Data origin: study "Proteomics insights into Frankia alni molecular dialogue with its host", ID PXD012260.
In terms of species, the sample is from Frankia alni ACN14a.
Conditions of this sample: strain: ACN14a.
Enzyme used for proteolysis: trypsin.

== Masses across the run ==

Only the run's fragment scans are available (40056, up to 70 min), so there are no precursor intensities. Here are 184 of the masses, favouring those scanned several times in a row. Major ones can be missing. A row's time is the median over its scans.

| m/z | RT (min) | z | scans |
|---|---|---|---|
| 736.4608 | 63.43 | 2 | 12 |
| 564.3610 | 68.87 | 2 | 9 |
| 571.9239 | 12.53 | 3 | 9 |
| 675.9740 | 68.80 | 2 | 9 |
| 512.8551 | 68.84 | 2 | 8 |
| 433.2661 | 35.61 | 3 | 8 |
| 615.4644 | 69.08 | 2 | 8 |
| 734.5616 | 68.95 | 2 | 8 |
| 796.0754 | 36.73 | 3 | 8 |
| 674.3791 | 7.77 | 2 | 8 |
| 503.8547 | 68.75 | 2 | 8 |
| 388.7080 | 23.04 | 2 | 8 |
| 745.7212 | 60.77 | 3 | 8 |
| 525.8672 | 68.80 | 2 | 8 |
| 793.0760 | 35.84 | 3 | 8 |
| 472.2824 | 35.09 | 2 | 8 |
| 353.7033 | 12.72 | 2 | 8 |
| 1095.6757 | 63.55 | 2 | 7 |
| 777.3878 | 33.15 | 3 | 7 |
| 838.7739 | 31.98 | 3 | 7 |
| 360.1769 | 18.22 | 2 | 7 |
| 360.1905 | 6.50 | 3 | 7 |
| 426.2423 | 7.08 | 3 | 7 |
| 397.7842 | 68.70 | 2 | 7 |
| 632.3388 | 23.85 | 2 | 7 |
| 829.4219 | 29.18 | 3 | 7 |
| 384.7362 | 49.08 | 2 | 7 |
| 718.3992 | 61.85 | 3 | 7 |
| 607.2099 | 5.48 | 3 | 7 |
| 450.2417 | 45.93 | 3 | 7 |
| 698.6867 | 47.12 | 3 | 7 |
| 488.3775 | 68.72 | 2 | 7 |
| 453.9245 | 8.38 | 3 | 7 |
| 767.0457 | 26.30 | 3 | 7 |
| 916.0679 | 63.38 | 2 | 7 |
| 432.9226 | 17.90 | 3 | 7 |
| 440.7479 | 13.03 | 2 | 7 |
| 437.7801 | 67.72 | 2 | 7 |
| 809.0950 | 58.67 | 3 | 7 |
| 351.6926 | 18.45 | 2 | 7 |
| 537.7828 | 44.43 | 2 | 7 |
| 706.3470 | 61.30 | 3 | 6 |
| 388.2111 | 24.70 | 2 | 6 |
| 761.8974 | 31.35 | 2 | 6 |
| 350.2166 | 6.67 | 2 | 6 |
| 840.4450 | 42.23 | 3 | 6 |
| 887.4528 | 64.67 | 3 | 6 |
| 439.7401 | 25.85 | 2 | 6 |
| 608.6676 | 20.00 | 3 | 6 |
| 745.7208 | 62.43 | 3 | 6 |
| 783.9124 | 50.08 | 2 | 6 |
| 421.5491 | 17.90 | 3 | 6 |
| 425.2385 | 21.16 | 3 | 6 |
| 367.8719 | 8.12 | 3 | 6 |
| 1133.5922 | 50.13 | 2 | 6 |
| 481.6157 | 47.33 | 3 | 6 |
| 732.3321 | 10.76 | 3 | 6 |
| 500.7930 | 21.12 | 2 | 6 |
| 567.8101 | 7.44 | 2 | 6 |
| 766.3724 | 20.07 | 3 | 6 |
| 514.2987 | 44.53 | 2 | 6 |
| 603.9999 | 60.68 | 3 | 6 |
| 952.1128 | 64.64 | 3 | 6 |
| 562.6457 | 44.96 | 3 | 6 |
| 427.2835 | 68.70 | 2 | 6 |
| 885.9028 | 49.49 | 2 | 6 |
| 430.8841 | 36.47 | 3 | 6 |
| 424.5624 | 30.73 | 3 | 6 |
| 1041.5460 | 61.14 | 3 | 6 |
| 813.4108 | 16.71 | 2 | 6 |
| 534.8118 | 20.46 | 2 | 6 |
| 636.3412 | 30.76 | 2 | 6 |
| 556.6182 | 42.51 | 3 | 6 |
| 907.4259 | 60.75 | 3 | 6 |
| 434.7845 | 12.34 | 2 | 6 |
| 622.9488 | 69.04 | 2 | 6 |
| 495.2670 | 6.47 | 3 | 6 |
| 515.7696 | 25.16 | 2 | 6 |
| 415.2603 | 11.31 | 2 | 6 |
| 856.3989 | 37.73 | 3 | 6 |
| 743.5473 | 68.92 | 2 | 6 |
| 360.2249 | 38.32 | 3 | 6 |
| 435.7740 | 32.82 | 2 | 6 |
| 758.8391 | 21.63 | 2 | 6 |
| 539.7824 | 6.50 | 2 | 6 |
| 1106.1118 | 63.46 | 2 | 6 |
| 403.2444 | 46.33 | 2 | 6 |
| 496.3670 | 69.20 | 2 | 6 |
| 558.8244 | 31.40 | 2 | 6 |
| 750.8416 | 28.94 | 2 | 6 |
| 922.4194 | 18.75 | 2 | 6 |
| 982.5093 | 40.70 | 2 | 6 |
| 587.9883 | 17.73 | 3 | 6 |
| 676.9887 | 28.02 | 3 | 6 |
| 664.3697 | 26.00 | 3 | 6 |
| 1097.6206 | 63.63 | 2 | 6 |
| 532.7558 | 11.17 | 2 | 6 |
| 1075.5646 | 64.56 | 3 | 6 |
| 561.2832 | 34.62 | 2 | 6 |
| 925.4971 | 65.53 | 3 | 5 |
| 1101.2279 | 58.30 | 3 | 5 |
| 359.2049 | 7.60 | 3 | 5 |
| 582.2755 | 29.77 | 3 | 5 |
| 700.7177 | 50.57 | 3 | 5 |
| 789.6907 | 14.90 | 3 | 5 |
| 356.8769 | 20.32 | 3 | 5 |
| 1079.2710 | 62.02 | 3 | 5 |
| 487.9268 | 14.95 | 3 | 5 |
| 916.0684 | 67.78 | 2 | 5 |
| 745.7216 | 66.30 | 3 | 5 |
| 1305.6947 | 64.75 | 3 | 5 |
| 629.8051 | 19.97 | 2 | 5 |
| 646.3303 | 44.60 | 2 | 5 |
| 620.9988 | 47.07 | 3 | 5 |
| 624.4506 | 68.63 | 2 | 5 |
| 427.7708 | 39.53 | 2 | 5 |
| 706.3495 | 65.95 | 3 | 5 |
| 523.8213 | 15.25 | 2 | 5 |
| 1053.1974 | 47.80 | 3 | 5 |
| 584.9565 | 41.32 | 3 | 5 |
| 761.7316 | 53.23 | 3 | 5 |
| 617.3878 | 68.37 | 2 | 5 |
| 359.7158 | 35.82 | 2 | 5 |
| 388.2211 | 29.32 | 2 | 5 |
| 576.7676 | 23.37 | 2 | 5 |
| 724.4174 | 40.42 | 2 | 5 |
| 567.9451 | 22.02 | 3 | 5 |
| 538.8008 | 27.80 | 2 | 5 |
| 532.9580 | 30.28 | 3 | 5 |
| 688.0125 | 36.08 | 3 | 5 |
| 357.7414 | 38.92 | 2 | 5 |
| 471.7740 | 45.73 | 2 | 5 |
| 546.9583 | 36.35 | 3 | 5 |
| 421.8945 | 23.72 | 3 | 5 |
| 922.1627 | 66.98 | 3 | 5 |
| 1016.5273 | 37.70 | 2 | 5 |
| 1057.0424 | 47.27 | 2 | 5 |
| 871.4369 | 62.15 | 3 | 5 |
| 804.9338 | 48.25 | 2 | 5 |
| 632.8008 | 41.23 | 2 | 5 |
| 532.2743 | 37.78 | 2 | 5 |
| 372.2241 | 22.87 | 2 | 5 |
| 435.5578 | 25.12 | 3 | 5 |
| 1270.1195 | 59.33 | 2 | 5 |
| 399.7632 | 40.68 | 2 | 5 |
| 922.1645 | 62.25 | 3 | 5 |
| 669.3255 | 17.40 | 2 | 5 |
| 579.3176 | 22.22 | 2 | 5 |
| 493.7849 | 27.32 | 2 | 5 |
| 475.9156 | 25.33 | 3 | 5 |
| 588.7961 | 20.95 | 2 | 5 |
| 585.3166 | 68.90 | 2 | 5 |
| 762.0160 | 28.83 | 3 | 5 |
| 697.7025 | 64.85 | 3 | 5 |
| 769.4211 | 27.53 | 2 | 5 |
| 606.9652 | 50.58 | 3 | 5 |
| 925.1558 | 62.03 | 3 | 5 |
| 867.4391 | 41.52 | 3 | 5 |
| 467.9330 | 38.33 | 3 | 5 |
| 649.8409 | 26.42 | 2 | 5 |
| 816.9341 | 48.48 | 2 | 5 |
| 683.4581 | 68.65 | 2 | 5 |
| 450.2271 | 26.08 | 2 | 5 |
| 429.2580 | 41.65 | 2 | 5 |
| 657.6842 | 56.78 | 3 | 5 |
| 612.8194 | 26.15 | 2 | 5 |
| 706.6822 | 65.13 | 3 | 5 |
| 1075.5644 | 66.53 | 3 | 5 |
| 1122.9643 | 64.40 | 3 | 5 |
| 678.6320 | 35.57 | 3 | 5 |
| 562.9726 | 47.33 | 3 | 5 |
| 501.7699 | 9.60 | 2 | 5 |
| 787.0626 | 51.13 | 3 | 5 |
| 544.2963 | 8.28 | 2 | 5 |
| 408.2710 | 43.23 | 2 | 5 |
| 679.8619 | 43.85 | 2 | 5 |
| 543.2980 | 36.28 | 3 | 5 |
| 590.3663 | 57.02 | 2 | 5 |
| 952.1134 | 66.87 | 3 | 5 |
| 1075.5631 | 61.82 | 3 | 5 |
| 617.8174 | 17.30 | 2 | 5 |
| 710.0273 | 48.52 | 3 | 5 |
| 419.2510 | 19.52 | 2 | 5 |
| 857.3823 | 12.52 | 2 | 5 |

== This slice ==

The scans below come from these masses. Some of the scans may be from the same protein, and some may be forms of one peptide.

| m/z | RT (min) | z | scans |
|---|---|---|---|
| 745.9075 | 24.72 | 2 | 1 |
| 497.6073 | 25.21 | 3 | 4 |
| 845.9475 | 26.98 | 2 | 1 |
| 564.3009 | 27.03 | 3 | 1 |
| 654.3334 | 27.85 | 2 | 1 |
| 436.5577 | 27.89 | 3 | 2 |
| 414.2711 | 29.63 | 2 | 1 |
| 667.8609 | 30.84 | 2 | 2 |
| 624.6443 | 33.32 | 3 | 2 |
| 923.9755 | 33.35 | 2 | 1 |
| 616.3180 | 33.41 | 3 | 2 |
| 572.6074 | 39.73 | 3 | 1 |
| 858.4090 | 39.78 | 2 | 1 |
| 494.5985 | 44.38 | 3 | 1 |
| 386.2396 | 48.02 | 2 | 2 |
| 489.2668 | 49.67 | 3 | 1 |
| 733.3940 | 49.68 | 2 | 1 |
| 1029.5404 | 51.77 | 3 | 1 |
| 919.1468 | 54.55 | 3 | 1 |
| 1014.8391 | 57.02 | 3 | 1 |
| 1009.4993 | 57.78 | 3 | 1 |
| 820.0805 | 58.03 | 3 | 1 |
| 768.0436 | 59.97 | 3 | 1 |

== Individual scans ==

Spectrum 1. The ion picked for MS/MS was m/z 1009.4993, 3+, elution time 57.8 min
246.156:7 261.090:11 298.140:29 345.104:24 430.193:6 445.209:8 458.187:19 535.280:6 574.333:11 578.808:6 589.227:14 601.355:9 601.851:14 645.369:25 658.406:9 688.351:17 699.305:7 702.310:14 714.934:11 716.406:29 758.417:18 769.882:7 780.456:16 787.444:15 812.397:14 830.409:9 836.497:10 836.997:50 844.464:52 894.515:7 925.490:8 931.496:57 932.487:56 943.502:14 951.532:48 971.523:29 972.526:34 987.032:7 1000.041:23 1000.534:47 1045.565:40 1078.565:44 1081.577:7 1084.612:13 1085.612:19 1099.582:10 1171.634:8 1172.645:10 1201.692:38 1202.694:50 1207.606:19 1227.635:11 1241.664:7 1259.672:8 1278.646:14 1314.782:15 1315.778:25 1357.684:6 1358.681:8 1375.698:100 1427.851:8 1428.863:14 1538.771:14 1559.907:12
Fragment annotation: y2 = 246.156 | y5 = 574.333 | y6 = 645.369 | y7 = 716.406 | y8 = 787.444 | y9 = 844.464 | y10 = 931.496 | y11 = 1078.565 | y12 = 1207.606 | y13 = 1278.646 | y14 = 1375.698 | y14^2+ = 688.351 | y15 = 1538.771 | y15^2+ = 769.882 | b8 = 830.409 | b11 = 1099.582 | b13 = 1227.635 | b14 = 1358.681 | y14-H2O = 1357.684 | b8-H2O = 812.397 | b9-H2O = 925.490 | b11-H2O = 1081.577 | int. PAE = 298.140 | int. PAEF = 445.209
Hits:
1. LMEGQGTIIGVGAMEYPAEFSGAAANTLAR selected as M+1 - 0.99

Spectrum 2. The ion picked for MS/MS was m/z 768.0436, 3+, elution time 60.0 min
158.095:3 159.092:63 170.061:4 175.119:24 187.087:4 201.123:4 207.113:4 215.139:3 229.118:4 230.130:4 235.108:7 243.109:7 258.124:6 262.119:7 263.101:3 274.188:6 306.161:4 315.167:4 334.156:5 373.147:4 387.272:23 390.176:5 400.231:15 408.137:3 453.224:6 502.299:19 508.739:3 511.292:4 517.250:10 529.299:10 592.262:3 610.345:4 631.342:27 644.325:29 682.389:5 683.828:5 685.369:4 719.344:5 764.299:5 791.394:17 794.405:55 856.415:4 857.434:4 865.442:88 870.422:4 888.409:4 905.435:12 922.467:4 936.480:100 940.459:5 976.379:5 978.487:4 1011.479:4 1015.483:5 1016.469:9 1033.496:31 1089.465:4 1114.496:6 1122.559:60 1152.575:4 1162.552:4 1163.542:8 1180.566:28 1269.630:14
Fragment annotation: y1 = 175.119 | y2 = 274.188 | y3 = 387.272 | y4 = 502.299 | y5 = 631.342 | y6 = 794.405 | y7 = 865.442 | y8 = 936.480 | y9 = 1122.559 | y10 = 1269.630 | b3 = 315.167 | b5 = 529.299 | b6 = 644.325 | b7 = 791.394 | b8 = 905.435 | b8^2+ = 453.224 | b9 = 1033.496 | b9^2+ = 517.250 | b10 = 1180.566 | b11^2+ = 683.828 | b12^2+ = 719.344 | y1-NH3 = 158.095 | b5-H2O = 511.292 | b8-NH3 = 888.409 | b9-H2O = 1015.483 | b9-NH3 = 1016.469 | b9-NH3^2+ = 508.739 | b10-H2O = 1162.552 | b10-NH3 = 1163.542 | a10 = 1152.575 | int. LD-CO = 201.123 | int. AY-CO = 207.113 | int. TL = 215.139 | int. LD = 229.118 | int. WA-CO = 230.130 | int. AY = 235.108 | int. NQ = 243.109 | int. WA = 258.124 | int. FN = 262.119 | int. DF = 263.101 | int. FW-CO = 306.161 | int. FW = 334.156 | int. FNQ = 390.176 | W immonium = 159.092
Hits:
1. KADTLDFNQFWAAYEDLVR - 0.99

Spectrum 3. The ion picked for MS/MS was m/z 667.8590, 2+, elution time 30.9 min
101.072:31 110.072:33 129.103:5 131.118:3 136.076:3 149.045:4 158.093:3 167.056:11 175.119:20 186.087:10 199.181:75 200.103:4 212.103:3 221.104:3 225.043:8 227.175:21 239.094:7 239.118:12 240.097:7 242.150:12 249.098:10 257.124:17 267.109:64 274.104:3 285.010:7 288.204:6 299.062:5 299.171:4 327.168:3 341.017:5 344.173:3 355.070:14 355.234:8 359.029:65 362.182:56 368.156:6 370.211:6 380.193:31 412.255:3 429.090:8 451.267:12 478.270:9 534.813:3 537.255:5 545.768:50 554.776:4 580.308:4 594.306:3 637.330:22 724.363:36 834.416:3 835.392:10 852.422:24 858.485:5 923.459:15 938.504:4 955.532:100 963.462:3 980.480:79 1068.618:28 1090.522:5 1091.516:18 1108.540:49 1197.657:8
Fragment annotation: y1 = 175.119 | y2 = 288.204 | y3 = 451.267 | y4 = 580.308 | y5 = 637.330 | y6 = 724.363 | y7 = 852.422 | y8 = 923.459 | y9 = 980.480 | y10 = 1108.540 | y10^2+ = 554.776 | b2 = 227.175 | b3 = 355.234 | b4 = 412.255 | y1-NH3 = 158.093 | y7-H2O = 834.416 | y7-NH3 = 835.392 | y9-NH3 = 963.462 | y10-H2O = 1090.522 | y10-NH3 = 1091.516 | y10-H2O^2+ = 545.768 | a2 = 199.181 | int. QG = 186.087 | int. AQ = 200.103 | int. IQ = 242.150 | int. QGA = 257.124 | int. SGE = 274.104 | int. IQG = 299.171 | int. IQGA = 370.211 | Q immonium = 101.072 | Y immonium = 136.076
Hits:
1. IIQGAQSGEYLR - 0.99
Another precursor seems to contribute: HEIPGGQLTNLR, charge 2, m/z 667.86; its peaks: b2 = 267.109 | b3 = 380.193 | y8 = 858.485 | y9 = 955.532 | y10 = 1068.618 | y11 = 1197.657

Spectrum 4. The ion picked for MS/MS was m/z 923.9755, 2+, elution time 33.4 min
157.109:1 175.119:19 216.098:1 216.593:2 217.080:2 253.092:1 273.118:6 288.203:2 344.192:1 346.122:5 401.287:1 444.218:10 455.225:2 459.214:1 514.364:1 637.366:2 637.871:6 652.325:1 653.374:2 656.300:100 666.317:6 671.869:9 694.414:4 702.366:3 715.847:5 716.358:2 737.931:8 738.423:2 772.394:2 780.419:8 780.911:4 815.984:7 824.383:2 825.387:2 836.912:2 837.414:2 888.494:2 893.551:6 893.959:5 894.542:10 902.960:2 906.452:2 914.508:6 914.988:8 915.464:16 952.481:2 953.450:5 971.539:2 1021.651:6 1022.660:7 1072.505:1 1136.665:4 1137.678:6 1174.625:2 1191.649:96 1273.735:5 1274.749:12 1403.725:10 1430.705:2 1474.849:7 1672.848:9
Fragment annotation: y1 = 175.119 | y5 = 653.374 | y10 = 1191.649 | y12 = 1403.725 | y12^2+ = 702.366 | y13^2+ = 780.419 | b4 = 444.218 | b6 = 656.300 | b8 = 824.383 | b12^2+ = 666.317 | b13 = 1430.705 | b13^2+ = 715.847 | b14^2+ = 772.394 | b15 = 1672.848 | b15^2+ = 836.912 | y1-H2O = 157.109 | y10-NH3 = 1174.625 | p-NH3^2+ = 915.464 | b15^2+ M+1 = 837.414
Hits:
1. SAERPDPAEQLHVLER - 0.99
Another precursor seems to contribute: SQGVSIHDKHIEIIIR, charge 2, m/z 923.02; its peaks: b2 = 216.098 | b3 = 273.118 | y2 = 288.203 | y3 = 401.287 | y7 = 893.551 | b9 = 952.481 | y8 = 1021.651 | y10 = 1273.735

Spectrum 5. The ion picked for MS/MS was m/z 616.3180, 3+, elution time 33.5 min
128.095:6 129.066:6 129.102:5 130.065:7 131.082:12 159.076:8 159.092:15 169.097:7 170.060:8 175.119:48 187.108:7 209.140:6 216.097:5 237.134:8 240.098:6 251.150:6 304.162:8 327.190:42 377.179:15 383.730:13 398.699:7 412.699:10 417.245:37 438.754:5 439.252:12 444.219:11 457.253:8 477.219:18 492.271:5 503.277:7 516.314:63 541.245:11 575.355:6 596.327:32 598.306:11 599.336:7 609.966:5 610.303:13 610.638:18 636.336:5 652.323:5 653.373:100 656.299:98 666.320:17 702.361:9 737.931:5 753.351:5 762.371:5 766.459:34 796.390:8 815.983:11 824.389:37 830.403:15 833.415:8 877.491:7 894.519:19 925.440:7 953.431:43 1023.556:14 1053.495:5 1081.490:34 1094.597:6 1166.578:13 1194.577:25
The same neutral mass as scan 4, in a different charge state and at about the same time. Shared peaks include scan 4's b4, b6, b8, b12^2+, y1, y5 and y12^2+.
Fragment annotation: y1 = 175.119 | y2 = 304.162 | y3 = 417.245 | y4 = 516.314 | y5 = 653.373 | y5^2+ = 327.190 | y6 = 766.459 | y6^2+ = 383.730 | y7 = 894.519 | y8 = 1023.556 | y9 = 1094.597 | y10^2+ = 596.327 | y12^2+ = 702.361 | b2 = 159.076 | b4 = 444.219 | b6 = 656.299 | b7 = 753.351 | b7^2+ = 377.179 | b8 = 824.389 | b8^2+ = 412.699 | b9 = 953.431 | b9^2+ = 477.219 | b10 = 1081.490 | b10^2+ = 541.245 | b11 = 1194.577 | b12^2+ = 666.320 | y7-NH3 = 877.491 | y7-H2O^2+ = 438.754 | y7-NH3^2+ = 439.252 | y8-H2O^2+ = 503.277 | a2 = 131.082 | a8 = 796.390 | a9 = 925.440 | a10 = 1053.495 | a11 = 1166.578 | p-NH3^3+ = 610.638 | int. PA = 169.097 | int. HV-CO = 209.140 | int. HV = 237.134 | int. LH = 251.150
Hits:
1. SAERPDPAEQLHVLER - 0.99

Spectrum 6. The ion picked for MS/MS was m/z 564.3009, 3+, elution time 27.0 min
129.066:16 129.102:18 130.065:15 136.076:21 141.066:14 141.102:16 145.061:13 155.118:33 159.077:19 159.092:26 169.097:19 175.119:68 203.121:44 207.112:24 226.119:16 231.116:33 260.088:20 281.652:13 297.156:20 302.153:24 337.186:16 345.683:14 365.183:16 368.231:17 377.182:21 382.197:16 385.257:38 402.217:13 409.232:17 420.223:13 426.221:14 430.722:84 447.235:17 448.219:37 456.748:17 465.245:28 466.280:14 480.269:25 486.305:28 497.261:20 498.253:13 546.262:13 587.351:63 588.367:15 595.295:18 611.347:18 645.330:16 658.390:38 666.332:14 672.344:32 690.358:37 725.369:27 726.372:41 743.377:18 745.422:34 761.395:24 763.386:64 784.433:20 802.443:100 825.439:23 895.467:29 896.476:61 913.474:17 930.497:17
Fragment annotation: y1 = 175.119 | y3 = 385.257 | y4 = 486.305 | y5 = 587.351 | y6 = 658.390 | y7 = 745.422 | y8 = 802.443 | y9 = 930.497 | b2 = 226.119 | b3 = 297.156 | b5 = 465.245 | b8 = 690.358 | b9 = 761.395 | y3-NH3 = 368.231 | y8-H2O = 784.433 | y9-NH3 = 913.474 | y9-H2O^2+ = 456.748 | b4-NH3 = 377.182 | b5-H2O = 447.235 | b5-NH3 = 448.219 | b8-H2O = 672.344 | b9-H2O = 743.377 | int. AG = 129.066 | int. SA-H2O = 141.066 | int. PA-CO = 141.102 | int. GS = 145.061 | int. SA = 159.077 | int. PA = 169.097 | int. PAPA = 337.186
Hits:
1. QPAPAPAGAQGSATTPLR - 0.99

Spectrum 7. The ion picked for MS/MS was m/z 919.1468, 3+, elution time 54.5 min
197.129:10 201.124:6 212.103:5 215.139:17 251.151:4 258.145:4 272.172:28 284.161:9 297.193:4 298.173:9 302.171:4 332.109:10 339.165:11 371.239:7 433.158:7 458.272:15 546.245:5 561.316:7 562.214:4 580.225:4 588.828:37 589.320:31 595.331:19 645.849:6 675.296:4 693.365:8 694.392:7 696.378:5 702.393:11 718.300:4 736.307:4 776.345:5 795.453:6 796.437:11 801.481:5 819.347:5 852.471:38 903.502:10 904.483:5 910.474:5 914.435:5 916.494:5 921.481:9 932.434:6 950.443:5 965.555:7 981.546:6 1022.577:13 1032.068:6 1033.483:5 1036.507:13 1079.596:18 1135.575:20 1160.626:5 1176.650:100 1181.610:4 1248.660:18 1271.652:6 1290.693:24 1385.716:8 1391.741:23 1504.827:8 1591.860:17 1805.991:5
Fragment annotation: y2 = 272.172 | y3 = 371.239 | y4 = 458.272 | y5 = 595.331 | y5^2+ = 298.173 | y6 = 694.392 | y7 = 795.453 | y8 = 852.471 | y9 = 965.555 | y10 = 1022.577 | y11 = 1079.596 | y12 = 1176.650 | y12^2+ = 588.828 | y13 = 1290.693 | y13^2+ = 645.849 | y14 = 1391.741 | y14^2+ = 696.378 | y15 = 1504.827 | y16 = 1591.860 | y16^2+ = 796.437 | y18 = 1805.991 | y18^2+ = 903.502 | y20^2+ = 981.546 | y21^2+ = 1032.068 | b2 = 215.139 | b5 = 546.245 | b9 = 950.443 | b2-H2O = 197.129 | b6-H2O = 675.296 | b7-H2O = 776.345 | b9-H2O = 932.434 | b10-H2O = 1033.483 | int. VT = 201.124 | int. NP = 212.103 | int. TGV = 258.145 | int. SVP = 284.161 | int. TIS = 302.171 | int. TDD = 332.109 | int. TTDD = 433.158
Hits:
1. LTTDDFTGVTISLTNPGGIGTVHSVPR - 0.99

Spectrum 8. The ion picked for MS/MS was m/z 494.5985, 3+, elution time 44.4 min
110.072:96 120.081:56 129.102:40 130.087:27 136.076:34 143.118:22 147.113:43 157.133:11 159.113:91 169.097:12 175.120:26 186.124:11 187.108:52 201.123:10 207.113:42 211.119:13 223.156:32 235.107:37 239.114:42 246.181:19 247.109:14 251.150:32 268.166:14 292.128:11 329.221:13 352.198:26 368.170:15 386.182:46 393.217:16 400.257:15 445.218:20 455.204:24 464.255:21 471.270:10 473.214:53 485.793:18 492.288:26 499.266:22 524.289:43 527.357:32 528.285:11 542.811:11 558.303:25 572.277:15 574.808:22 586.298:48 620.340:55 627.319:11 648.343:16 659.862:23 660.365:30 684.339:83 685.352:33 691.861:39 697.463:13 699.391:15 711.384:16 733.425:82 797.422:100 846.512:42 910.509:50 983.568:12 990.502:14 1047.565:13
Fragment annotation: y1 = 147.113 | y2 = 246.181 | y3 = 393.217 | y4 = 464.255 | y5 = 627.319 | y6 = 684.339 | y7 = 797.422 | y8 = 910.509 | y9 = 1047.565 | y9^2+ = 524.289 | y10^2+ = 574.808 | y11^2+ = 648.343 | y12^2+ = 691.861 | b2 = 187.108 | b5 = 572.277 | y1-H2O = 129.102 | y1-NH3 = 130.087 | y3-CH4SO = 329.221 | y4-CH4SO = 400.257 | y6-CH4SO = 620.340 | y7-CH4SO = 733.425 | y8-CH4SO = 846.512 | y9-CH4SO = 983.568 | y9-CH4SO^2+ = 492.288 | y10-CH4SO^2+ = 542.811 | y12-CH4SO^2+ = 659.862 | b2-H2O = 169.097 | a2 = 159.113 | int. SF-CO = 207.113 | int. TH-CO = 211.119 | int. HI-CO = 223.156 | int. SF = 235.107 | int. TH = 239.114 | int. HI = 251.150 | int. GYA = 292.128 | int. THI = 352.198 | int. FTH-H2O = 368.170 | int. FTH = 386.182 | int. SFTH = 473.214 | int. FTHI = 499.266 | H immonium = 110.072 | F immonium = 120.081 | Y immonium = 136.076 | y12-CH4SO^2+ M+1 = 660.365
Hits:
1. VSFTHIIGYAM[+15.9949]VK - 0.99

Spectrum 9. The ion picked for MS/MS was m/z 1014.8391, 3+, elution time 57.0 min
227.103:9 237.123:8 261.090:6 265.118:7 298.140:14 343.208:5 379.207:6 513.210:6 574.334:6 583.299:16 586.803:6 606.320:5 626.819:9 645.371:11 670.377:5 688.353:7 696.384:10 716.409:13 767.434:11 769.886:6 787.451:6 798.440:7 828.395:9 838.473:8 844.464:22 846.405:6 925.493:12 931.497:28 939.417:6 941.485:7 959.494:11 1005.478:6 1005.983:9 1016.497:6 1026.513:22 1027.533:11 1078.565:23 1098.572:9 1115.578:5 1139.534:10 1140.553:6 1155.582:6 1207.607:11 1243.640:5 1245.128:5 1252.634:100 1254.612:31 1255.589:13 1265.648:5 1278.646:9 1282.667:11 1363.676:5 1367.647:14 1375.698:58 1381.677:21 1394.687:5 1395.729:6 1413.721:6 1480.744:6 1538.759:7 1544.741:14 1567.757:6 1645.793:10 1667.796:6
Fragment annotation: y5 = 574.334 | y6 = 645.371 | y7 = 716.409 | y8 = 787.451 | y9 = 844.464 | y10 = 931.497 | y11 = 1078.565 | y12 = 1207.607 | y13 = 1278.646 | y14 = 1375.698 | y14^2+ = 688.353 | y15 = 1538.759 | y15^2+ = 769.886 | y16 = 1667.796 | b8 = 846.405 | b9 = 959.494 | b10 = 1016.497 | b11 = 1115.578 | b13 = 1243.640 | b8-H2O = 828.395 | b9-H2O = 941.485 | b12-NH3 = 1155.582 | int. PAE = 298.140
Hits:
1. LM[+15.9949]EGQGTIIGVGAMEYPAEFSGAAANTLAR selected as M+1 - 0.90

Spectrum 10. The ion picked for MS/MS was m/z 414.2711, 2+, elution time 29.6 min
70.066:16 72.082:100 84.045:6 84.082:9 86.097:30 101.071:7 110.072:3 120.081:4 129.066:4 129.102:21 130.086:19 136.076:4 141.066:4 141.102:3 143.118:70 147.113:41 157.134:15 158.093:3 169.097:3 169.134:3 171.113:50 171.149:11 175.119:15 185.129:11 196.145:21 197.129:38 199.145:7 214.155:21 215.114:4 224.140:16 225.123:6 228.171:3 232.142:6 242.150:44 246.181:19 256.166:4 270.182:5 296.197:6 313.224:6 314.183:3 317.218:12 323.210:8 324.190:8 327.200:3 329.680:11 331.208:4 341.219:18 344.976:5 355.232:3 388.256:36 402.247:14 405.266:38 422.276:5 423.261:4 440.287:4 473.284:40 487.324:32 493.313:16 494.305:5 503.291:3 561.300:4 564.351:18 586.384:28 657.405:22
Fragment annotation: y1 = 147.113 | y2 = 246.181 | y3 = 317.218 | y4 = 388.256 | y5 = 487.324 | b2 = 242.150 | b3 = 341.219 | b4 = 440.287 | y1-H2O = 129.102 | y1-NH3 = 130.086 | y2-H2O = 228.171 | b2-H2O = 224.140 | b2-NH3 = 225.123 | b3-H2O = 323.210 | b3-NH3 = 324.190 | b4-H2O = 422.276 | b4-NH3 = 423.261 | b5-H2O = 493.313 | b6-H2O = 564.351 | a1 = 101.071 | a2 = 214.155 | a3 = 313.224 | p-H2O^2+ = 405.266 | int. VV-CO = 171.149 | int. VV = 199.145 | int. VVA = 270.182 | V immonium = 72.082 | Q-NH3 immonium = 84.045 | K-NH3 immonium = 84.082 | L/I immonium = 86.097
Hits:
1. QLVVAAVK - 0.99
Another precursor seems to contribute: AVALAAVGR, charge 2, m/z 414.26; its peaks: b2 = 171.113 | y1 = 175.119 | y2 = 232.142 | y3 = 331.208 | b4 = 355.232 | y4 = 402.247 | y5 = 473.284 | y7 = 657.405

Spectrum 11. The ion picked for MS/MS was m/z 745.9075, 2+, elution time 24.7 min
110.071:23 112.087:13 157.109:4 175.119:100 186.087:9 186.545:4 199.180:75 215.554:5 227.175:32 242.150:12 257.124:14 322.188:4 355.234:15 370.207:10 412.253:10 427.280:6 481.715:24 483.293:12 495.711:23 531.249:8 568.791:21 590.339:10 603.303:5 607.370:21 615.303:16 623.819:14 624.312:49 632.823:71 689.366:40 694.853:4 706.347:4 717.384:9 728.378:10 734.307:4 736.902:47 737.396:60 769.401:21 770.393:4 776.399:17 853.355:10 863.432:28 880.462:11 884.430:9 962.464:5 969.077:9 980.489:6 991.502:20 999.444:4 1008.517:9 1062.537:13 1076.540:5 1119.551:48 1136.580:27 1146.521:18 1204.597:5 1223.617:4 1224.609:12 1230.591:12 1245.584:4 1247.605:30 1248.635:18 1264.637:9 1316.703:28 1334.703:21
Compared with scan 3, the neutral mass is about 156.10 Da heavier. Shared peaks include scan 3's b2, b3, b4 and y1. Shifted by that mass: scan 3's y3 to 607.370 (y4 here), y6 to 880.462 (y7 here), y7 to 1008.517 (y8 here), y9 to 1136.580 (y10 here), y10 to 1264.637 (y11 here).
Fragment annotation: y1 = 175.119 | y4 = 607.370 | y7 = 880.462 | y8 = 1008.517 | y10 = 1136.580 | y10^2+ = 568.791 | y11 = 1264.637 | y11^2+ = 632.823 | y12^2+ = 689.366 | b2 = 227.175 | b3 = 355.234 | b4 = 412.253 | b5 = 483.293 | b12 = 1316.703 | y1-H2O = 157.109 | y3-NH3 = 427.280 | y4-NH3 = 590.339 | y6-NH3 = 776.399 | y7-NH3 = 863.432 | y8-NH3 = 991.502 | y9-NH3 = 1062.537 | y10-NH3 = 1119.551 | y11-NH3 = 1247.605 | y11-H2O^2+ = 623.819 | y11-NH3^2+ = 624.312 | a2 = 199.180 | p-H2O^2+ = 736.902 | p-NH3^2+ = 737.396 | int. QG = 186.087 | int. IQ = 242.150 | int. QGA = 257.124 | int. IQGA = 370.207 | R-NH3 immonium = 112.087
Hits:
1. IIQGAQSGEYLRR - 0.99

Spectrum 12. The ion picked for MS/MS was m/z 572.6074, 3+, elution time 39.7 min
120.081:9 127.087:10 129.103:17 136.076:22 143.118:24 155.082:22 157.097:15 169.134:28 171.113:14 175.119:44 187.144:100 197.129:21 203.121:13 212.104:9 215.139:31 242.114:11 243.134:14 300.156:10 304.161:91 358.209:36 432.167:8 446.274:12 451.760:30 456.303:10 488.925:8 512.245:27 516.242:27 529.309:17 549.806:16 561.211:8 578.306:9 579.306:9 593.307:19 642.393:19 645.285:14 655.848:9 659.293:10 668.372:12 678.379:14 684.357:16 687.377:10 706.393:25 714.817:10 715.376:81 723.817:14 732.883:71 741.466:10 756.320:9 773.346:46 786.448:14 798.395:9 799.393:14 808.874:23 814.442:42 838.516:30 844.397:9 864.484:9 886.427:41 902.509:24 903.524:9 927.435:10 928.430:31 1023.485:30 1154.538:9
Fragment annotation: y1 = 175.119 | y2 = 304.161 | y4 = 516.242 | y5 = 645.285 | y6 = 773.346 | y7 = 886.427 | y8 = 1023.485 | y8^2+ = 512.245 | y9 = 1154.538 | y10^2+ = 659.293 | y11^2+ = 723.817 | y13^2+ = 808.874 | b2 = 157.097 | y6-NH3 = 756.320 | y11-H2O^2+ = 714.817 | a2 = 129.103 | int. GIE = 300.156 | int. YMH = 432.167 | int. EYMH = 561.211 | Y immonium = 136.076
Hits:
1. VGIEYMHIQEPDER - 0.99

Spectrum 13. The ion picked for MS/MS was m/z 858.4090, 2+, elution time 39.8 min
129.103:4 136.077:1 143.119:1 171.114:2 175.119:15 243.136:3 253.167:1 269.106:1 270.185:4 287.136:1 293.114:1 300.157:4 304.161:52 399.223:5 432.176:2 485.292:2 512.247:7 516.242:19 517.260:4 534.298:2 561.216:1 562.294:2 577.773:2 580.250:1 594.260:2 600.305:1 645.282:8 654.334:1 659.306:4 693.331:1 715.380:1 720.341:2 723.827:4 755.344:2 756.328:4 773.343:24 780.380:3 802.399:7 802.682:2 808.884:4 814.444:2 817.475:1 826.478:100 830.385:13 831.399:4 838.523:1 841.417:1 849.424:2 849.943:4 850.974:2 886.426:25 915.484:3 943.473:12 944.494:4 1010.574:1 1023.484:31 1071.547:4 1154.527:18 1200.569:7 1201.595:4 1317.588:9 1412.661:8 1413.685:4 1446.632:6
Same neutral mass as scan 12, at another charge and at about the same time. The peaks in common include that scan's y6, y7, y8, y8^2+, y9, y10^2+, y11^2+ and y13^2+.
Fragment annotation: y1 = 175.119 | y2 = 304.161 | y4 = 516.242 | y5 = 645.282 | y6 = 773.343 | y7 = 886.426 | y8 = 1023.484 | y8^2+ = 512.247 | y9 = 1154.527 | y9^2+ = 577.773 | y10 = 1317.588 | y10^2+ = 659.306 | y11 = 1446.632 | y11^2+ = 723.827 | y13^2+ = 808.884 | b3 = 270.185 | b4 = 399.223 | b5 = 562.294 | b6 = 693.331 | b7 = 830.385 | b8 = 943.473 | b9 = 1071.547 | b10 = 1200.569 | b12 = 1412.661 | y2-NH3 = 287.136 | y6-H2O = 755.344 | y6-NH3 = 756.328 | a2 = 129.103 | int. GI-CO = 143.119 | int. GI = 171.114 | int. IE = 243.136 | int. MH = 269.106 | int. EY = 293.114 | int. GIE = 300.157 | int. EYMH = 561.216 | Y immonium = 136.077
Hits:
1. VGIEYMHIQEPDER - 0.99

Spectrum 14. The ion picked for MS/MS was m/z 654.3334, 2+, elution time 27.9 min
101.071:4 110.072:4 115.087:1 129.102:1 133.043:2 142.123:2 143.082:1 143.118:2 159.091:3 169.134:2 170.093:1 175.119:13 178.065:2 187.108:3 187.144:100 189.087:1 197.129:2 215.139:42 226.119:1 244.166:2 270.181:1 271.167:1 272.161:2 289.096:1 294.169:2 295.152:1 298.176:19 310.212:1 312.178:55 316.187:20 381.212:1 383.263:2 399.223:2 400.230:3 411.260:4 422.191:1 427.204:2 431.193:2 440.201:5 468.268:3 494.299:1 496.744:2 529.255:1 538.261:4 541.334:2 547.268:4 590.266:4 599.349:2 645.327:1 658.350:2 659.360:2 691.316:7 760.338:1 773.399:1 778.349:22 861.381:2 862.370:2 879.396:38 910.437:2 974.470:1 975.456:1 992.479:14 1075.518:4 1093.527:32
Fragment annotation: y1 = 175.119 | y2 = 312.178 | y3 = 427.204 | y4 = 590.266 | y5 = 691.316 | y6 = 778.349 | y7 = 879.396 | y7^2+ = 440.201 | y8 = 992.479 | y8^2+ = 496.744 | y9 = 1093.527 | y9^2+ = 547.268 | b2 = 215.139 | b3 = 316.187 | y2-H2O = 294.169 | y2-NH3 = 295.152 | y6-H2O = 760.338 | y7-H2O = 861.381 | y7-NH3 = 862.370 | y7-H2O^2+ = 431.193 | y8-H2O = 974.470 | y8-NH3 = 975.456 | y9-H2O = 1075.518 | y9-H2O^2+ = 538.261 | b2-H2O = 197.129 | b3-H2O = 298.176 | b4-H2O = 411.260 | a2 = 187.144 | p-H2O^2+ = 645.327 | int. TS = 189.087 | H immonium = 110.072
Hits:
1. TITLTSTYDHR - 0.99

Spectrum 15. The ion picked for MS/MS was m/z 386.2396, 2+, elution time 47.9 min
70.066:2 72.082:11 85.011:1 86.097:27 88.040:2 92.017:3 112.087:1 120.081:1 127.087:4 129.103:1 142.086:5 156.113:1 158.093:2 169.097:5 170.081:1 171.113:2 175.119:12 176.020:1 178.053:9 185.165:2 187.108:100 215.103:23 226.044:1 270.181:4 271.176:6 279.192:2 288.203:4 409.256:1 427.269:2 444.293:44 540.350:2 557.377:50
Fragment annotation: y1 = 175.119 | y2 = 288.203 | y4 = 444.293 | y5 = 557.377 | y5^2+ = 279.192 | b2 = 215.103 | y1-NH3 = 158.093 | y2-NH3 = 271.176 | y4-NH3 = 427.269 | y5-NH3 = 540.350 | a1 = 88.040 | a2 = 187.108 | int. LG = 171.113 | int. VLG = 270.181 | V immonium = 72.082 | L/I immonium = 86.097 | R-NH3 immonium = 112.087
Hits:
1. DVLGVLR - 0.95

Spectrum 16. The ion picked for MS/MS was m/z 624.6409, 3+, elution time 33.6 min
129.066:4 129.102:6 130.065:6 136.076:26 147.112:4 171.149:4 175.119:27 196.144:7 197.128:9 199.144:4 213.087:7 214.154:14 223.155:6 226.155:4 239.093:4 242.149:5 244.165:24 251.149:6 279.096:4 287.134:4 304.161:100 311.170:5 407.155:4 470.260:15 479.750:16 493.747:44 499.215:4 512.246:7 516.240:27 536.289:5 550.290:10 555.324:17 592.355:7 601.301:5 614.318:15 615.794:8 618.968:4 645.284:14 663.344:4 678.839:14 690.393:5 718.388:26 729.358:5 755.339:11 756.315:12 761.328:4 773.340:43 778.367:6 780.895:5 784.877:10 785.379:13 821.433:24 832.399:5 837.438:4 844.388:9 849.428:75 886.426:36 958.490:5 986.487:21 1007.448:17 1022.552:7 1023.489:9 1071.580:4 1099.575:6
Against scan 13, this peptide measures about 156.10 Da heavier. Shared peaks include scan 13's y1, y2, y4, y5, y6, y7, y8 and y8^2+. Shifted by that mass: that scan's b4 to 555.324 (b5 here), b5 to 718.388 (b6 here), b6 to 849.428 (b7 here), b7 to 986.487 (b8 here), b8 to 1099.575 (b9 here).
Fragment annotation: y1 = 175.119 | y2 = 304.161 | y4 = 516.240 | y5 = 645.284 | y6 = 773.340 | y7 = 886.426 | y8 = 1023.489 | y8^2+ = 512.246 | b5 = 555.324 | b6 = 718.388 | b7 = 849.428 | b8 = 986.487 | b8^2+ = 493.747 | b9 = 1099.575 | b9^2+ = 550.290 | b10^2+ = 614.318 | b11^2+ = 678.839 | b13^2+ = 784.877 | y2-NH3 = 287.134 | y4-NH3 = 499.215 | y6-NH3 = 756.315 | b7-NH3 = 832.399 | a6 = 690.393 | a7 = 821.433 | a8 = 958.490 | a9 = 1071.580 | p-NH3^3+ = 618.968 | int. PD = 213.087 | int. HI-CO = 223.155 | int. HI = 251.149 | Y immonium = 136.076 | b13^2+ M+1 = 785.379
Hits:
1. RVGIEYMHIQEPDER - 0.99
Another precursor seems to contribute: QIYDQMPEPK, charge 2, m/z 624.80; its peaks: y1 = 147.112 | b2 = 242.149 | y2 = 244.165 | y4 = 470.260 | y5 = 601.301 | y6 = 729.358 | y7 = 844.388 | y8 = 1007.448

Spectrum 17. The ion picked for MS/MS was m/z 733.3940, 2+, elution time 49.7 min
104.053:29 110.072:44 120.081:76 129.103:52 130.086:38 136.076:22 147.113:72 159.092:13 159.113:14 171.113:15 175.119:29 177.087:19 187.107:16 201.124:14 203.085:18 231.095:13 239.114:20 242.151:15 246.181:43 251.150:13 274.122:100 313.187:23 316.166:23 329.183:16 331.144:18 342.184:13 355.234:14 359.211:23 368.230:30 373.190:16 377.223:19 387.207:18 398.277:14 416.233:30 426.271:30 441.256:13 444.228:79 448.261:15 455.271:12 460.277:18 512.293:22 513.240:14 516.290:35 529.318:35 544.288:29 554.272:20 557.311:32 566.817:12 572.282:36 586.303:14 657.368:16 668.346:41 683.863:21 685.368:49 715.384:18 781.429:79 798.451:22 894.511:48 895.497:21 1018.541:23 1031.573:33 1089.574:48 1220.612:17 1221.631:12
Against scan 8, this peptide measures about 16.00 Da lighter. Shared peaks include that scan's b2, b5, y1 and y2. Shifted by that mass: scan 8's y3 to 377.223, y4 to 448.261, y6 to 668.346, y7 to 781.429, y8 to 894.511.
Fragment annotation: y1 = 147.113 | y2 = 246.181 | y3 = 377.223 | y4 = 448.261 | y6 = 668.346 | y7 = 781.429 | y8 = 894.511 | y9 = 1031.573 | y9^2+ = 516.290 | y10^2+ = 566.817 | y12^2+ = 683.863 | b2 = 187.107 | b5 = 572.282 | b6 = 685.368 | b7 = 798.451 | b9 = 1018.541 | b10 = 1089.574 | b11 = 1220.612 | y1-H2O = 129.103 | y1-NH3 = 130.086 | y3-H2O = 359.211 | b3-H2O = 316.166 | b5-H2O = 554.272 | a2 = 159.113 | a5 = 544.288 | a6 = 657.368 | int. IG = 171.113 | int. AM = 203.085 | int. TH = 239.114 | int. HI = 251.150 | M immonium = 104.053 | H immonium = 110.072 | F immonium = 120.081 | Y immonium = 136.076
Hits:
1. VSFTHIIGYAMVK - 0.99

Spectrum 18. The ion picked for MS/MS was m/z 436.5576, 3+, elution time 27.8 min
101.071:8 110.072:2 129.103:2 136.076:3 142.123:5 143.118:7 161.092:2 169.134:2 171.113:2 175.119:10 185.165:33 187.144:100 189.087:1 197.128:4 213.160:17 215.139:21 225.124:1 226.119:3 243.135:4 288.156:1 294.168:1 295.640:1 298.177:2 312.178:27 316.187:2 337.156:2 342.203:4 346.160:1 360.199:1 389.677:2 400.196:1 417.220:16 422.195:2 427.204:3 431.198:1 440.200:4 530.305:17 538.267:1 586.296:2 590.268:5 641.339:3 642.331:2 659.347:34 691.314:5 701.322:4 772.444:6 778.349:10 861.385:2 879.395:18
The same neutral mass as scan 14, at another charge and at about the same time. Shared peaks include scan 14's y1, y2, y3, y4, y5, y6, y7 and y7^2+.
Fragment annotation: y1 = 175.119 | y2 = 312.178 | y3 = 427.204 | y4 = 590.268 | y4^2+ = 295.640 | y5 = 691.314 | y5^2+ = 346.160 | y6 = 778.349 | y6^2+ = 389.677 | y7 = 879.395 | y7^2+ = 440.200 | b2 = 215.139 | b3 = 316.187 | y2-H2O = 294.168 | y5-H2O^2+ = 337.156 | y7-H2O = 861.385 | y7-H2O^2+ = 431.198 | y9-H2O^2+ = 538.267 | b2-H2O = 197.128 | b3-H2O = 298.177 | a2 = 187.144 | int. TS-CO = 161.092 | int. TS = 189.087 | H immonium = 110.072 | Y immonium = 136.076
Hits:
1. TITLTSTYDHR - 0.99

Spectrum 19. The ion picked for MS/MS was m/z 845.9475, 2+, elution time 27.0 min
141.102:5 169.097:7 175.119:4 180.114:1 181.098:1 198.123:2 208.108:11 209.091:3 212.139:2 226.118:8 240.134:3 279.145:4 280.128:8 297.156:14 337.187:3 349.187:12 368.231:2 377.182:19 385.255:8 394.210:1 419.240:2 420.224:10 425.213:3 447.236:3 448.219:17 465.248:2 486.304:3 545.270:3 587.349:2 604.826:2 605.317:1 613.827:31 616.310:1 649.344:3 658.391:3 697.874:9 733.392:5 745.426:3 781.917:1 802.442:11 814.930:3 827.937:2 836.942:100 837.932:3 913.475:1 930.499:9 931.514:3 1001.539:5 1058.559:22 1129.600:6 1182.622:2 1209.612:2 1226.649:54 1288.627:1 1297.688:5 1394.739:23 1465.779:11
The same neutral mass as scan 6, at another charge and at about the same time. Shared peaks include that scan's y1, y3, y4, y5, y6, y7, y8 and y9.
Fragment annotation: y1 = 175.119 | y3 = 385.255 | y4 = 486.304 | y5 = 587.349 | y6 = 658.391 | y7 = 745.426 | y8 = 802.442 | y9 = 930.499 | y10 = 1001.539 | y11 = 1058.559 | y12 = 1129.600 | y13 = 1226.649 | y13^2+ = 613.827 | y14 = 1297.688 | y14^2+ = 649.344 | y15 = 1394.739 | y15^2+ = 697.874 | y16 = 1465.779 | y16^2+ = 733.392 | y17^2+ = 781.917 | b2 = 226.118 | b3 = 297.156 | b4 = 394.210 | b5 = 465.248 | y3-NH3 = 368.231 | y9-NH3 = 913.475 | y13-NH3 = 1209.612 | y13-H2O^2+ = 604.826 | y13-NH3^2+ = 605.317 | b2-H2O = 208.108 | b2-NH3 = 209.091 | b3-H2O = 279.145 | b3-NH3 = 280.128 | b4-NH3 = 377.182 | b5-H2O = 447.236 | b5-NH3 = 448.219 | b6-NH3 = 545.270 | b7-NH3 = 616.310 | b15-H2O = 1288.627 | a2 = 198.123 | p-H2O^2+ = 836.942 | int. PA-CO = 141.102 | int. PA = 169.097 | int. APA = 240.134 | int. PAPA = 337.187 | int. PAGAQ = 425.213
Hits:
1. QPAPAPAGAQGSATTPLR - 0.99

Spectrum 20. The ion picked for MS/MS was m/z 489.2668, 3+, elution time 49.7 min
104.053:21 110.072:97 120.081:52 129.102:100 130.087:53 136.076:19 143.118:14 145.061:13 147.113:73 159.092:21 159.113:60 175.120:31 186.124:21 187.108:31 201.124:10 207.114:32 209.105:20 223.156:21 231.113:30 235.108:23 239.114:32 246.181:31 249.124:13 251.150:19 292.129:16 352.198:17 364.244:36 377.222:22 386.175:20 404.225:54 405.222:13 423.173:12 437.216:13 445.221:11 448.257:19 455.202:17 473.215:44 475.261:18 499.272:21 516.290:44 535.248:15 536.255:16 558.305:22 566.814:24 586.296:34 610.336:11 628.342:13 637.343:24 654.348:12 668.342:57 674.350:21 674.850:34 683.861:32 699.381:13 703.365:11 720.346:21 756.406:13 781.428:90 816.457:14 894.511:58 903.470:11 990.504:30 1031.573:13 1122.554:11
Same neutral mass as scan 17, at another charge and at about the same time. Recurring here: scan 17's y4, y6, y7, y8, y9, y9^2+, y10^2+ and y12^2+.
Fragment annotation: y1 = 147.113 | y2 = 246.181 | y3 = 377.222 | y4 = 448.257 | y6 = 668.342 | y7 = 781.428 | y8 = 894.511 | y9 = 1031.573 | y9^2+ = 516.290 | y10^2+ = 566.814 | y12^2+ = 683.861 | b2 = 187.108 | y1-H2O = 129.102 | y1-NH3 = 130.087 | y10-NH3^2+ = 558.305 | y12-H2O^2+ = 674.850 | a2 = 159.113 | int. SF-CO = 207.114 | int. HI-CO = 223.156 | int. FT-H2O = 231.113 | int. SF = 235.108 | int. TH = 239.114 | int. FT = 249.124 | int. HI = 251.150 | int. GYA = 292.129 | int. THI = 352.198 | int. GYAM = 423.173 | int. SFTH = 473.215 | M immonium = 104.053 | H immonium = 110.072 | F immonium = 120.081 | Y immonium = 136.076
Hits:
1. VSFTHIIGYAMVK - 0.99

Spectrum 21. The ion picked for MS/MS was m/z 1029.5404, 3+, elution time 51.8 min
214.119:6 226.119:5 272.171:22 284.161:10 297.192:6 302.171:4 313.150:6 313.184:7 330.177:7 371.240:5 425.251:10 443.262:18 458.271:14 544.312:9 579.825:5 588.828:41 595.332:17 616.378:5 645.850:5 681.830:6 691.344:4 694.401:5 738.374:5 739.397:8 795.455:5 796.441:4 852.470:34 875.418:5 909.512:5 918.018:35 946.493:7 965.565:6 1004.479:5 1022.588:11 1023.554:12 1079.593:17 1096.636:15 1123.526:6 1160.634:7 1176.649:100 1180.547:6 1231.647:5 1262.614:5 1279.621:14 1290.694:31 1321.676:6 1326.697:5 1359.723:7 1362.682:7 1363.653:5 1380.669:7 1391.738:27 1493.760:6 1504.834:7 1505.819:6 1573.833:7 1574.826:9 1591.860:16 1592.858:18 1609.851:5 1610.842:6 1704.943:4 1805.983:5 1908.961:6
Fragment annotation: y2 = 272.171 | y3 = 371.240 | y4 = 458.271 | y5 = 595.332 | y6 = 694.401 | y7 = 795.455 | y8 = 852.470 | y9 = 965.565 | y10 = 1022.588 | y11 = 1079.593 | y12 = 1176.649 | y12^2+ = 588.828 | y13 = 1290.694 | y13^2+ = 645.850 | y14 = 1391.738 | y15 = 1504.834 | y16 = 1591.860 | y16^2+ = 796.441 | y17 = 1704.943 | y18 = 1805.983 | y26^2+ = 1321.676 | b3 = 330.177 | b4 = 443.262 | b5 = 544.312 | b8 = 875.418 | b10 = 1123.526 | b11 = 1180.547 | b12 = 1279.621 | b13 = 1380.669 | b14 = 1493.760 | b18 = 1908.961 | y12-H2O^2+ = 579.825 | y16-H2O = 1573.833 | y16-NH3 = 1574.826 | y21-NH3^2+ = 1023.554 | b3-NH3 = 313.150 | b4-H2O = 425.251 | b9-H2O = 1004.479 | b13-NH3 = 1363.653 | b13-H2O^2+ = 681.830 | b14-H2O^2+ = 738.374 | int. SVP = 284.161 | int. TIS = 302.171 | y16 M+1 = 1592.858
Hits:
1. SNKLTTDDFTGVTISLTNPGGIGTVHSVPR selected as M+2 - 0.99

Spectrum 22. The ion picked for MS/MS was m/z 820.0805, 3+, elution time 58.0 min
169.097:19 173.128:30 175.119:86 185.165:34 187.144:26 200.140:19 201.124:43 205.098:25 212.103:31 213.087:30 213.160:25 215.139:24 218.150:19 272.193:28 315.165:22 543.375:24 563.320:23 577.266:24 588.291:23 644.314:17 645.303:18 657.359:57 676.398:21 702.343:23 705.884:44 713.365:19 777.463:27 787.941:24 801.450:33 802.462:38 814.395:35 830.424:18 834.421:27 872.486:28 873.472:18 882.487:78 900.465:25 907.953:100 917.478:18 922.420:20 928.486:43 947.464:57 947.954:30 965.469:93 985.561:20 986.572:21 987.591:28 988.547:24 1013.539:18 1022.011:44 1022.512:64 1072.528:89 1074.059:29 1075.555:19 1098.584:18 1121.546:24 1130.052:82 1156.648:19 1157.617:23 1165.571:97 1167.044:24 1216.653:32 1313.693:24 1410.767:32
Relative to scan 2, the neutral mass is about 156.11 Da heavier. Recurring here: that scan's b3, b6 and y1. Shifted by that mass: scan 2's y3 to 543.375 (y4 here).
Fragment annotation: y1 = 175.119 | y4 = 543.375 | y4^2+ = 272.193 | y11^2+ = 713.365 | y13^2+ = 834.421 | y14^2+ = 907.953 | y15^2+ = 965.469 | y16^2+ = 1022.011 | y17^2+ = 1072.528 | y18^2+ = 1130.052 | y19^2+ = 1165.571 | b2 = 200.140 | b3 = 315.165 | b6 = 644.314 | y9-NH3 = 1075.555 | y18-NH3^2+ = 1121.546 | p-NH3^3+ = 814.395 | y16^2+ M+1 = 1022.512
Hits:
1. KADTLDFNQFWAAYEDLVRR - 0.99

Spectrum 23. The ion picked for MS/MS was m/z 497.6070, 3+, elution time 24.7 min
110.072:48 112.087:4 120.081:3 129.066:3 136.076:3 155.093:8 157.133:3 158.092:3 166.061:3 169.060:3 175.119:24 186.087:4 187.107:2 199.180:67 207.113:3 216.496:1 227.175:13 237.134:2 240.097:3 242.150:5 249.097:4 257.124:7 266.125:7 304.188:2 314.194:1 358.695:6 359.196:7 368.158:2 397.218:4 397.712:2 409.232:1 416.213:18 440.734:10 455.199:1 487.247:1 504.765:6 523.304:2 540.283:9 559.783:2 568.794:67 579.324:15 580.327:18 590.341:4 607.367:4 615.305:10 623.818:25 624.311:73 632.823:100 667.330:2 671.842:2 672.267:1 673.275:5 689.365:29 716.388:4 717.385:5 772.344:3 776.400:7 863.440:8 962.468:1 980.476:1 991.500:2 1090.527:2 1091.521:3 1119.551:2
Same neutral mass as scan 11, at another charge and at about the same time. Shared peaks include scan 11's b2, y1, y4, y10^2+, y11^2+ and y12^2+.
Fragment annotation: y1 = 175.119 | y4 = 607.367 | y4^2+ = 304.188 | y6^2+ = 397.218 | y7^2+ = 440.734 | y8^2+ = 504.765 | y9^2+ = 540.283 | y10^2+ = 568.794 | y11^2+ = 632.823 | y12^2+ = 689.365 | b2 = 227.175 | y1-NH3 = 158.092 | y2-NH3 = 314.194 | y4-NH3 = 590.341 | y6-NH3 = 776.400 | y7-NH3 = 863.440 | y8-NH3 = 991.500 | y10-NH3 = 1119.551 | y10-H2O^2+ = 559.783 | y11-H2O^2+ = 623.818 | y11-NH3^2+ = 624.311 | a2 = 199.180 | int. GA = 129.066 | int. QG = 186.087 | int. IQ = 242.150 | int. QGA = 257.124 | R-NH3 immonium = 112.087 | Y immonium = 136.076
Hits:
1. IIQGAQSGEYLRR - 0.99

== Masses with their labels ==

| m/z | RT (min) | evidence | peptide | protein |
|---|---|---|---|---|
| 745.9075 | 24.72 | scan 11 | IIQGAQSGEYLRR | sucA |
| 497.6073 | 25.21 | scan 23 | IIQGAQSGEYLRR | sucA |
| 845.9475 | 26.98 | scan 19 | QPAPAPAGAQGSATTPLR | sucA |
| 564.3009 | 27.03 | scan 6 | QPAPAPAGAQGSATTPLR | sucA |
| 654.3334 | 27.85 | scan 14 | TITLTSTYDHR | sucA |
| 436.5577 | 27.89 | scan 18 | TITLTSTYDHR | sucA |
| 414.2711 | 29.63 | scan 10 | QLVVAAVK | sucA |
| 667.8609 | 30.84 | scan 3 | IIQGAQSGEYLR | sucA |
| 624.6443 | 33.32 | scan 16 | RVGIEYMHIQEPDER | sucA |
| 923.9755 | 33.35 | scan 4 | SAERPDPAEQLHVLER | sucA |
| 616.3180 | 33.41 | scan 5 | SAERPDPAEQLHVLER | sucA |
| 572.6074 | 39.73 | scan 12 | VGIEYMHIQEPDER | sucA |
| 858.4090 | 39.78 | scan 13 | VGIEYMHIQEPDER | sucA |
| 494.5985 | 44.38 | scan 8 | VSFTHIIGYAM[+15.9949]VK | sucA |
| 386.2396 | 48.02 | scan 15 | DVLGVLR | sucA |
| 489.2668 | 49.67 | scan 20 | VSFTHIIGYAMVK | sucA |
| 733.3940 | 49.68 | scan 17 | VSFTHIIGYAMVK | sucA |
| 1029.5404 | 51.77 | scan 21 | SNKLTTDDFTGVTISLTNPGGIGTVHSVPR selected as M+2 | sucA |
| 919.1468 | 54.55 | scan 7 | LTTDDFTGVTISLTNPGGIGTVHSVPR | sucA |
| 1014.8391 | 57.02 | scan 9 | LM[+15.9949]EGQGTIIGVGAMEYPAEFSGAAANTLAR selected as M+1 | sucA |
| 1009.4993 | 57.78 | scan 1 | LMEGQGTIIGVGAMEYPAEFSGAAANTLAR selected as M+1 | sucA |
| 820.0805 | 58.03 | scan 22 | KADTLDFNQFWAAYEDLVRR | sucA |
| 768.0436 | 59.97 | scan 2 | KADTLDFNQFWAAYEDLVR | sucA |

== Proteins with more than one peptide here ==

- Scans 1, 2, 3, 4, 5, 6, 7, 8, 9, 10, 11, 12, 13, 14, 15, 16, 17, 18, 19, 20, 21, 22 and 23: 15 peptides of 2-oxoglutarate dehydrogenase, E1 component (SucA) (sucA, Q0RD67). These scans cover residues 152-169, 218-230, 272-299, 302-361, 367-390, 497-503, 509-523 and 533-548 of its 1288 residues.